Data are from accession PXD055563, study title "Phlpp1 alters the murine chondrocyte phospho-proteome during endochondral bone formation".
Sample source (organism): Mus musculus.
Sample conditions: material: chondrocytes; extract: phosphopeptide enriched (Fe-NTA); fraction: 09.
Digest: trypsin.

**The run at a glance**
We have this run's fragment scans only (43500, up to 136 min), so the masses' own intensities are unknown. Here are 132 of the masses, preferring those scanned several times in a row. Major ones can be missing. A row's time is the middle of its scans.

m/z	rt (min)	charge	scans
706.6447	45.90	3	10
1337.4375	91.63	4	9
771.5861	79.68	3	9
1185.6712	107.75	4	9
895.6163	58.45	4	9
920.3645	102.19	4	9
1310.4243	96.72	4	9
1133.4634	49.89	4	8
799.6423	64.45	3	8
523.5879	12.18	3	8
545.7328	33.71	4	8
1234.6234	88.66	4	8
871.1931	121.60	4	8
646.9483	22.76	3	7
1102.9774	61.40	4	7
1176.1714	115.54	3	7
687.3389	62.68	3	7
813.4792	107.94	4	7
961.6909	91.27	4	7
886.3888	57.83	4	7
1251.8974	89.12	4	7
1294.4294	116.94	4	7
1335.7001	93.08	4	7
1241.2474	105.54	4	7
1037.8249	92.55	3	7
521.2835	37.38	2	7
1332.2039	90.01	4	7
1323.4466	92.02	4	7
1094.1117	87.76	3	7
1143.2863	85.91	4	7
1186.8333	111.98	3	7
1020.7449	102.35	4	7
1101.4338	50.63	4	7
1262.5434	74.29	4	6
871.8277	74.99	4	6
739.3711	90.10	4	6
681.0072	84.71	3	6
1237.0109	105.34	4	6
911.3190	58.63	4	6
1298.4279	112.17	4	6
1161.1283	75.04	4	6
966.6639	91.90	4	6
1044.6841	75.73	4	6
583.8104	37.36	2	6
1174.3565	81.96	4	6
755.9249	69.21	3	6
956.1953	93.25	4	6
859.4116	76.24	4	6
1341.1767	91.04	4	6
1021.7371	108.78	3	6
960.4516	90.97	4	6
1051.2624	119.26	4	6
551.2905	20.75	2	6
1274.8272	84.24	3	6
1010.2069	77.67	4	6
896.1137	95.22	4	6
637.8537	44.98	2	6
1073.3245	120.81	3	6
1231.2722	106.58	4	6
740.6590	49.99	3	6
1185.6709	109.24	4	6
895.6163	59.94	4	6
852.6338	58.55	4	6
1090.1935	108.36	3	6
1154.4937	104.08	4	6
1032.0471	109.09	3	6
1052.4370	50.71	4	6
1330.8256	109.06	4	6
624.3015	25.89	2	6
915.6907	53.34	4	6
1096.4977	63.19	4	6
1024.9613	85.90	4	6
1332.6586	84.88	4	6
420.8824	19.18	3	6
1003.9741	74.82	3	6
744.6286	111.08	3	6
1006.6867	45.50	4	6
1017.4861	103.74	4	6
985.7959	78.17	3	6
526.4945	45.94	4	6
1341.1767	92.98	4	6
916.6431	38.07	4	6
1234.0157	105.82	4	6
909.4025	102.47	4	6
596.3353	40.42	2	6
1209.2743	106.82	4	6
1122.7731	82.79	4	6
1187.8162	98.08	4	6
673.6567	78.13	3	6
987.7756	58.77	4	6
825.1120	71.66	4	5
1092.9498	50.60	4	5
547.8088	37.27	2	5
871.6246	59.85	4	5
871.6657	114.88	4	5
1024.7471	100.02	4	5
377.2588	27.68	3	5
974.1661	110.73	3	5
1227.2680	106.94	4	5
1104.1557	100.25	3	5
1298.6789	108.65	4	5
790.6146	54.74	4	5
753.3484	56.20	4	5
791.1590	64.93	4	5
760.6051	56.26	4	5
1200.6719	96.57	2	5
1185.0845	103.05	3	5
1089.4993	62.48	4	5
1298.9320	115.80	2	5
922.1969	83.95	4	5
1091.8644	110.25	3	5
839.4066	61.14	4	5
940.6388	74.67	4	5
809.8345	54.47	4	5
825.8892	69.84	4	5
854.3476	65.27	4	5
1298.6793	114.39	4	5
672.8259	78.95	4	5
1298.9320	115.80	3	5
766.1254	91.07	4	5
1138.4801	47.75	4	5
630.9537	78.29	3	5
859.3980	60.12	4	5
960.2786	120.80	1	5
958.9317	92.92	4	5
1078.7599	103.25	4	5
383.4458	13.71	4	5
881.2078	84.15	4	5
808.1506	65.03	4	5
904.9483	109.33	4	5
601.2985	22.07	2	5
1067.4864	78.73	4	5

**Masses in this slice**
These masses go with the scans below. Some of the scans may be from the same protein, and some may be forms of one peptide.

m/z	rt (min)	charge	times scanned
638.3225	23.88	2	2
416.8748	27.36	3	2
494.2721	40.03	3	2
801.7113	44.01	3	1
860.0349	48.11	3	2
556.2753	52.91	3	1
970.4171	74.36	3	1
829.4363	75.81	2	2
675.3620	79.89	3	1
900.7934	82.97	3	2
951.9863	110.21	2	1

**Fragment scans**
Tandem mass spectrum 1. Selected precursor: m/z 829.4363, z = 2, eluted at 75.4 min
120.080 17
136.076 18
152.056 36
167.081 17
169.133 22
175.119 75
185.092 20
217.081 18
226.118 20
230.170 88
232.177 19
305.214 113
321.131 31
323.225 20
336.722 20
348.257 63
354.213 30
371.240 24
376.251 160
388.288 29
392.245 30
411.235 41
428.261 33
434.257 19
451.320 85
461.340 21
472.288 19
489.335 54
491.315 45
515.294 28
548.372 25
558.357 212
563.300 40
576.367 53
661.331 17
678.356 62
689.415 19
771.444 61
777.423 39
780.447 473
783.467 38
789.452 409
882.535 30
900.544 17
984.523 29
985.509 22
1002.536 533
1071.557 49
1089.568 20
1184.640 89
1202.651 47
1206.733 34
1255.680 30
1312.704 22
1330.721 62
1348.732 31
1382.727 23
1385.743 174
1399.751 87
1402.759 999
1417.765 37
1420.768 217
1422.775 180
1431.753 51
Assigned peaks: y_1 = 175.119; y_3 = 371.240; y_4 = 428.261; y_5 = 515.294; y_6 = 678.356; y_7 = 777.423; y_9 = 1002.536; b_1 = 376.251; b_2 = 489.335; y_3-NH3 = 354.213; y_4-NH3 = 411.235; y_6-NH3 = 661.331; y_9-H2O = 984.523; y_9-NH3 = 985.509; y_10-H3PO4 = 1071.557; y_11-H3PO4 = 1184.640; b_3-H3PO4 = 558.357; b_5-H3PO4 = 783.467; b_6-H3PO4 = 882.535; a_1 = 348.257; a_2 = 461.340; precursor-H3PO4++ = 780.447; Y immonium = 136.076; cleaved tag = 305.214
Best candidate: [+304.2071]-ALS[+79.9663]PQVYSGPVR 99%

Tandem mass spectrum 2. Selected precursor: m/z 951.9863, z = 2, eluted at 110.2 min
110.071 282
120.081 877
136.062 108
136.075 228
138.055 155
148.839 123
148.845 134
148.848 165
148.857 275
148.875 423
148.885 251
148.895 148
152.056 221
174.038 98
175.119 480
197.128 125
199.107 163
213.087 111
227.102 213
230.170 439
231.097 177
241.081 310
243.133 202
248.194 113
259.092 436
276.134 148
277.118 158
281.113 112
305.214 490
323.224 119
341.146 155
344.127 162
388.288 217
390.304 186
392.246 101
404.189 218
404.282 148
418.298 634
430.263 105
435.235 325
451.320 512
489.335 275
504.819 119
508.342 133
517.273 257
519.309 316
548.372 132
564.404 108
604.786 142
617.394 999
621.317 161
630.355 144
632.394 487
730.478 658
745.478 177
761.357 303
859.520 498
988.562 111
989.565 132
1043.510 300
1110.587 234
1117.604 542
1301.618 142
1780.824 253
Assigned peaks: -
Best candidate: unassigned
A peptide near this m/z would explain some peaks: [+304.2071]-IAQLEEELEEEQSNM[+15.9949]ELLNDR (3+, m/z 951.46): y_1 = 175.119; y_3 = 404.189; b_2 = 489.335; y_4 = 517.273; b_3 = 617.394; y_5 = 630.355; b_4 = 730.478; b_5 = 859.520; b_6 = 988.562; b_7 = 1117.604

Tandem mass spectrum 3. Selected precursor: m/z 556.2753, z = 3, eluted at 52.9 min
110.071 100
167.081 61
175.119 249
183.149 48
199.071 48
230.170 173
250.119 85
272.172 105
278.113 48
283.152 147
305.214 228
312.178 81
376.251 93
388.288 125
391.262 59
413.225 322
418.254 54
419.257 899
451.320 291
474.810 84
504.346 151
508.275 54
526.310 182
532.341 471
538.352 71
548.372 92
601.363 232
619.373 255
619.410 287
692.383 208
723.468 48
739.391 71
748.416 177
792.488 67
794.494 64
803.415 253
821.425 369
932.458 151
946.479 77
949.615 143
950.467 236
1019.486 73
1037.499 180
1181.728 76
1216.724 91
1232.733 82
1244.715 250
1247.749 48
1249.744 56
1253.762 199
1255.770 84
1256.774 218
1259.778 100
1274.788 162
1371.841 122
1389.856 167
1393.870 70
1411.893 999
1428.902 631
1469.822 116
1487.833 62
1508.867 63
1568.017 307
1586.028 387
Assigned peaks: y_1 = 175.119; y_2 = 312.178; y_3 = 413.225; y_4 = 526.310; b_1 = 419.257; b_2 = 532.341; b_3 = 619.373; b_4 = 748.416; y_6-H3PO4 = 692.383; y_7-H3PO4 = 821.425; y_8-H3PO4 = 950.467; y_9-H3PO4 = 1037.499; b_3-H2O = 601.363; b_6-H3PO4 = 946.479; a_1 = 391.262; a_2 = 504.346; H immonium = 110.071; cleaved tag = 305.214
Best candidate: [+304.2071]-NISEES[+79.9663]PLTHR 99%

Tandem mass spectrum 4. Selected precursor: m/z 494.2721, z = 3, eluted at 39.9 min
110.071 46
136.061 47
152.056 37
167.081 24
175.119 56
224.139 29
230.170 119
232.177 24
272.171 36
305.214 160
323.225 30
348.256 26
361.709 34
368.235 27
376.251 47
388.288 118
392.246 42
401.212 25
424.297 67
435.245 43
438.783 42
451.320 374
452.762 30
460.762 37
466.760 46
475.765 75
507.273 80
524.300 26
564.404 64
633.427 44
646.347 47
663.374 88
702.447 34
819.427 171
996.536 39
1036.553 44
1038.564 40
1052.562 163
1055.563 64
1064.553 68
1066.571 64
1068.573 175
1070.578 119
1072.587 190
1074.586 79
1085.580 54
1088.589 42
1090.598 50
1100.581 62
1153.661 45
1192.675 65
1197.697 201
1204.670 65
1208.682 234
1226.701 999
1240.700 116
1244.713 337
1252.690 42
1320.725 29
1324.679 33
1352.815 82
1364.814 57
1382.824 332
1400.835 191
Assigned peaks: y_1 = 451.320; y_2 = 564.404; b_1 = 392.246; b_2 = 507.273; b_3 = 663.374; y_3-H3PO4 = 633.427; y_4-NH3++ = 401.212; y_5-H3PO4++ = 438.783; b_3-NH3 = 646.347; b_5-H3PO4 = 819.427; b_6-H3PO4++ = 466.760; cleaved tag = 305.214
Best candidate: [+304.2071]-SDRSS[+79.9663]LK[+304.2071] 75%; else [+304.2071]-SDRS[+79.9663]SLK[+304.2071] 25%
Same sequence; the site is what is uncertain.

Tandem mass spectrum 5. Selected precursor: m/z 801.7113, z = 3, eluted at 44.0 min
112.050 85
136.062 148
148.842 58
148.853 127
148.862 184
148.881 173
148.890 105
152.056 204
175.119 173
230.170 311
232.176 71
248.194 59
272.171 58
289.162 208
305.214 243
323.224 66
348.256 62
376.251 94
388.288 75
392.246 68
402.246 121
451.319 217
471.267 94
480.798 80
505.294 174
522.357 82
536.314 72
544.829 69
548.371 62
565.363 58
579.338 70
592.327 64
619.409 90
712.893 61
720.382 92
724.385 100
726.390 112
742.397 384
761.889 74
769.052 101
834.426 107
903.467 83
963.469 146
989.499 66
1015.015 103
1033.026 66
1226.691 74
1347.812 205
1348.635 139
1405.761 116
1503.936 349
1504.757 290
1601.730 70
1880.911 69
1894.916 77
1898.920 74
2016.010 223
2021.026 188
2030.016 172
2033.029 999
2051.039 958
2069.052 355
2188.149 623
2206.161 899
Assigned peaks: y_1 = 175.119; y_3 = 289.162; y_4 = 402.246; b_1 = 376.251; b_2 = 505.294; b_3 = 592.327; b_4 = 720.382; b_5 = 834.426; b_6 = 963.469; y_5-H3PO4 = 471.267; y_7-H3PO4++ = 480.798; y_8-H3PO4++ = 544.829; a_1 = 348.256; precursor-H3PO4+++ = 769.052; cleaved tag = 305.214
Best candidate: [+304.2071]-AESQNESS[+79.9663]QGK[+304.2071]S[+79.9663]IGGR 60%; else [+304.2071]-AESQNES[+79.9663]SQGK[+304.2071]S[+79.9663]IGGR 30%
Same sequence; the site is what is uncertain.

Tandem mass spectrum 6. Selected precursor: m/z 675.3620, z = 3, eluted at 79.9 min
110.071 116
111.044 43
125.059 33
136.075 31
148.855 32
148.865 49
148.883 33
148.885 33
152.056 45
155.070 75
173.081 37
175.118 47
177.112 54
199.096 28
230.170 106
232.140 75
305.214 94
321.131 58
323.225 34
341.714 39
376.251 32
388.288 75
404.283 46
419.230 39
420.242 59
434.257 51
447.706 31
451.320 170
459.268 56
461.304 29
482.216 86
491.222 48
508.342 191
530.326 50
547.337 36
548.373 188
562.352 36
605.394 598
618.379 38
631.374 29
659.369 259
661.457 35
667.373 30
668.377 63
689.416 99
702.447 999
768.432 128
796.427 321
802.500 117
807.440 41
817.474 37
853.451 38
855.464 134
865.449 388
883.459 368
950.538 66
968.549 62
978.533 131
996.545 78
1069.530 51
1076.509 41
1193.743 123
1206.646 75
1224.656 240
Assigned peaks: y_1 = 451.320; y_2 = 508.342; y_3 = 605.394; y_4 = 702.447; y_5 = 817.474; b_1 = 404.283; b_2 = 461.304; b_5++ = 447.706; b_6++ = 491.222; b_3-H3PO4 = 530.326; b_4-H3PO4 = 659.369; b_5-H3PO4 = 796.427; b_6-H3PO4 = 883.459; b_6-H2O++ = 482.216; b_7-H3PO4 = 996.545; b_7-H2O = 1076.509; b_9-H3PO4 = 1224.656; H immonium = 110.071; cleaved tag = 305.214
Best candidate: [+304.2071]-VGS[+79.9663]EHSLLDPPGK[+304.2071] 99%

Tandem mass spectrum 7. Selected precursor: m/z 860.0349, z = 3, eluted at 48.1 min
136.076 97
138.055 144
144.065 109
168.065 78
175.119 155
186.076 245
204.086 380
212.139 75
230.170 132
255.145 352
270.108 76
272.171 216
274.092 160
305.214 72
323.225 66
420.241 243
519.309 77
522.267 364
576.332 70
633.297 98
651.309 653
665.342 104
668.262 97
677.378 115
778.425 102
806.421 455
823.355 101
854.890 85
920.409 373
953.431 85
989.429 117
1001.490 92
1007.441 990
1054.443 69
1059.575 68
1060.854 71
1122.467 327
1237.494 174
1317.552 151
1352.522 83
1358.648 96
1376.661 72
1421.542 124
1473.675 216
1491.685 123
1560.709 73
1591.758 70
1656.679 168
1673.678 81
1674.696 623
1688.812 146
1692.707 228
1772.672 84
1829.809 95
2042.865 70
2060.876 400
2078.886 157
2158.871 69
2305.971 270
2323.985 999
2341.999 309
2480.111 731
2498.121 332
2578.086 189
Assigned peaks: y_1 = 175.119; y_2 = 272.171; y_4 = 522.267; y_5 = 651.309; y_7 = 823.355; y_8 = 920.409; y_9 = 1007.441; y_10 = 1122.467; y_11 = 1237.494; y_12 = 1352.522; y_15 = 1772.672; y_17+++ = 668.262; y_19 = 2158.871; b_1 = 420.241; b_2 = 519.309; b_3 = 576.332; b_4 = 677.378; b_5 = 806.421; b_7 = 1059.575; y_2-NH3 = 255.145; y_5-H2O = 633.297; y_9-H2O = 989.429; y_13-H3PO4 = 1421.542; y_15-H3PO4 = 1674.696; y_19-H3PO4 = 2060.876; b_10-H3PO4 = 1358.648; b_11-H3PO4 = 1473.675; b_12-H3PO4 = 1560.709; b_15-H3PO4 = 1829.809; a_5 = 778.425; precursor = 2578.086; int. PGD = 270.108; Y immonium = 136.076; cleaved tag = 305.214
Best candidate: [+304.2071]-DVGTEPRS[+79.9663]DDDSPGDESYPR 99%

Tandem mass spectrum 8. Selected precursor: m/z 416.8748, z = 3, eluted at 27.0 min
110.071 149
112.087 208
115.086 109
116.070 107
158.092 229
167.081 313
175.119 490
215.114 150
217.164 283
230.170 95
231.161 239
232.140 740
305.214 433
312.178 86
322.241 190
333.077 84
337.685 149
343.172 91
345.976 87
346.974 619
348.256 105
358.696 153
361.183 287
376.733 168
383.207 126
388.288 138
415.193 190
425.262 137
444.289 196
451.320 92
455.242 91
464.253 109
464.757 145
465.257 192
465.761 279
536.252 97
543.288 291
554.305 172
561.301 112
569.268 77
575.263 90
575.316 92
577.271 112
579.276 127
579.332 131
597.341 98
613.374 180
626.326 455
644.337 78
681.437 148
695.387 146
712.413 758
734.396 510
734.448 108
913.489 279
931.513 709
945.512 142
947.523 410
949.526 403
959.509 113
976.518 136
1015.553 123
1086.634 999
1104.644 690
Assigned peaks: y_1 = 175.119; y_2 = 232.140; y_3 = 361.183; b_1++ = 231.161; y_1-NH3 = 158.092; y_2-NH3 = 215.114; y_3-H2O = 343.172; y_5-H3PO4 = 543.288; b_6-H3PO4 = 976.518; R-NH3 immonium = 112.087; cleaved tag = 305.214
Best candidate: [+304.2071]-RM[+15.9949]S[+79.9663]LEGR 99%

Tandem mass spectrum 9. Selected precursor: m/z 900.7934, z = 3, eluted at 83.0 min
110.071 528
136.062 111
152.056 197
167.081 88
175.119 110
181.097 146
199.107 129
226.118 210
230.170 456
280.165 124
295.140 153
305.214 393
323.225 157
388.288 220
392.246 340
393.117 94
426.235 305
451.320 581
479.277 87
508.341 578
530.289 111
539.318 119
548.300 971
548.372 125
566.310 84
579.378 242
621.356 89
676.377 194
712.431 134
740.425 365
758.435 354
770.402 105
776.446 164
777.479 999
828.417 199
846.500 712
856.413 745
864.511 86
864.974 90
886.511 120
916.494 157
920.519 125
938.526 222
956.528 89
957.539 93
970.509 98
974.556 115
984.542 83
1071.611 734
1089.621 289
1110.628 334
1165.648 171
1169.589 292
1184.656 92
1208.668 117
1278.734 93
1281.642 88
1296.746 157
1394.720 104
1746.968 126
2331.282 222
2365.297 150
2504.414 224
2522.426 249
Assigned peaks: y_1 = 451.320; y_2 = 508.341; y_3 = 579.378; y_5 = 777.479; y_8 = 1169.589; b_1 = 392.246; b_2 = 479.277; b_5 = 856.413; b_9 = 1281.642; b_10 = 1394.720; y_6-H3PO4 = 846.500; y_7-H3PO4 = 974.556; y_8-H3PO4 = 1071.611; y_9-H3PO4 = 1208.668; y_14-H3PO4 = 1746.968; b_3-H3PO4 = 548.300; b_5-H3PO4 = 758.435; b_7-H3PO4 = 956.528; b_10-H3PO4 = 1296.746; a_5 = 828.417; int. PT-H2O = 181.097; int. PT = 199.107; int. PQ = 226.118; int. PQS[+79.9663] = 393.117; int. PTVQ = 426.235; int. PTVQL = 539.318; int. PTVQLH = 676.377; H immonium = 110.071; cleaved tag = 305.214; b_7-H3PO4 iso1 = 957.539
Best candidate: [+304.2071]-SSS[+79.9663]PLPTVQLHPQS[+79.9663]PTAGK[+304.2071] 95%

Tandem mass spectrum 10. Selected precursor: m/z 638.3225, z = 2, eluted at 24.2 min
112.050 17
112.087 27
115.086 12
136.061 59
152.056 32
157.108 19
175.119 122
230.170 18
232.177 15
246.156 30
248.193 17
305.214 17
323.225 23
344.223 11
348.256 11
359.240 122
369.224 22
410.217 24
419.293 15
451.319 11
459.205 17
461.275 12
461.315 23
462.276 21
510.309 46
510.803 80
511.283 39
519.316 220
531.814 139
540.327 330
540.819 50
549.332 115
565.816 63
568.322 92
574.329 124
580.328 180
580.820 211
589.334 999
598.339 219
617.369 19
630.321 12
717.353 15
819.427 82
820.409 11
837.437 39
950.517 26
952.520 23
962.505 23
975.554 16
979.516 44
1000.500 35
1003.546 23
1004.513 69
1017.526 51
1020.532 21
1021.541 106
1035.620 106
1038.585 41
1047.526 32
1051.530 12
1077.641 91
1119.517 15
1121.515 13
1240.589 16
Assigned peaks: y_1 = 175.119; y_2 = 246.156; y_3 = 359.240; b_1 = 461.315; b_5++ = 459.205; y_1-H2O = 157.108; y_6-H3PO4 = 630.321; y_7-H3PO4 = 717.353; b_3-H3PO4 = 617.369; b_5-H3PO4 = 819.427; b_5-H3PO4++ = 410.217; b_7-H3PO4 = 1003.546; precursor-H3PO4++ = 589.334; R-NH3 immonium = 112.087; cleaved tag = 305.214
Best candidate: [+304.2071]-RSS[+79.9663]SDIAR 40%; else [+304.2071]-RSSS[+79.9663]DIAR 30%; else [+304.2071]-RS[+79.9663]SSDIAR 15%; else [+304.2071]-RS[+79.9663]SSDLAR 15%

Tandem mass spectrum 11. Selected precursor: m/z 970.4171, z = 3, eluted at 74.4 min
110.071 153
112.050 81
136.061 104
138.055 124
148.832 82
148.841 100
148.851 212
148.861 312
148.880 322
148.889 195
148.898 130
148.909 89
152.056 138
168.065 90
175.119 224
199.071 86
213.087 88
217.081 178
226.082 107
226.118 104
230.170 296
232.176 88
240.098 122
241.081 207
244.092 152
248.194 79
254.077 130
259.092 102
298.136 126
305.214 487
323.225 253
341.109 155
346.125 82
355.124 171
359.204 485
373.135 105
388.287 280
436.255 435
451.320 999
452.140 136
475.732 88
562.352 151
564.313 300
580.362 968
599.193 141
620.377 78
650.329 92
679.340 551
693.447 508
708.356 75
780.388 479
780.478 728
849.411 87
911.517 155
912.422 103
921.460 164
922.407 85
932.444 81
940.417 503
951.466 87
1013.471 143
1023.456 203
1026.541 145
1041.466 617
Assigned peaks: y_1 = 451.320; y_2 = 580.362; y_3 = 693.447; y_4 = 780.478; y_5 = 911.517; y_6 = 1026.541; b_1 = 436.255; b_2 = 564.313; b_3 = 679.340; b_4 = 780.388; b_5 = 940.417; b_6 = 1041.466; y_2-H2O = 562.352; b_5-H2O = 922.407; b_6-H2O = 1023.456; a_5 = 912.422; a_6 = 1013.471; int. DT-H2O = 199.071; int. DT = 217.081; int. EE-H2O = 241.081; int. QD = 244.092; int. EE = 259.092; int. SEE = 346.125; int. EQD-H2O = 355.124; int. EQD = 373.135; cleaved tag = 305.214
Best candidate: [+304.2071]-MQDTC[+57.0215]TSS[+79.9663]DSEEQDMSLEK[+304.2071] 45%; else [+304.2071]-MQDTC[+57.0215]TSSDS[+79.9663]EEQDMSLEK[+304.2071] 30%; else [+304.2071]-MQDTC[+57.0215]TS[+79.9663]SDSEEQDMSLEK[+304.2071] 20%
Same sequence; the site is what is uncertain.

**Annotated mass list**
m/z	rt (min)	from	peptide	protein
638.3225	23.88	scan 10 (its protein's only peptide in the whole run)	[+304.2071]-RSS[+79.9663]SDIAR (site uncertain)	Phc1 (or a close relative) (rests on one peptide)
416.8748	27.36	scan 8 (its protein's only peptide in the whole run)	[+304.2071]-RM[+15.9949]S[+79.9663]LEGR	Casp8 (rests on one peptide)
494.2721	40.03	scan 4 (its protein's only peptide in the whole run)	[+304.2071]-SDRSS[+79.9663]LK[+304.2071] (site uncertain)	Iqsec1 (or a close relative) (rests on one peptide)
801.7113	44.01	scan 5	[+304.2071]-AESQNESS[+79.9663]QGK[+304.2071]S[+79.9663]IGGR (site uncertain)	Tlk1
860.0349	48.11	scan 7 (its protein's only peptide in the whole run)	[+304.2071]-DVGTEPRS[+79.9663]DDDSPGDESYPR	Lyst (rests on one peptide)
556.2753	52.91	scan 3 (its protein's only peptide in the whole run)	[+304.2071]-NISEES[+79.9663]PLTHR	Pask (rests on one peptide)
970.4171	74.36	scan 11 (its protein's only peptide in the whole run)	[+304.2071]-MQDTC[+57.0215]TSS[+79.9663]DSEEQDMSLEK[+304.2071] (site uncertain)	Tgs1 (rests on one peptide)
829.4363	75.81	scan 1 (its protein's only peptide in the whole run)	[+304.2071]-ALS[+79.9663]PQVYSGPVR	Parp3 (rests on one peptide)
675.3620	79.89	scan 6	[+304.2071]-VGS[+79.9663]EHSLLDPPGK[+304.2071]	Erbin
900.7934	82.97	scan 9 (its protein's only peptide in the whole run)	[+304.2071]-SSS[+79.9663]PLPTVQLHPQS[+79.9663]PTAGK[+304.2071]	Pcdh7 (rests on one peptide)
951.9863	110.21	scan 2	not assigned	-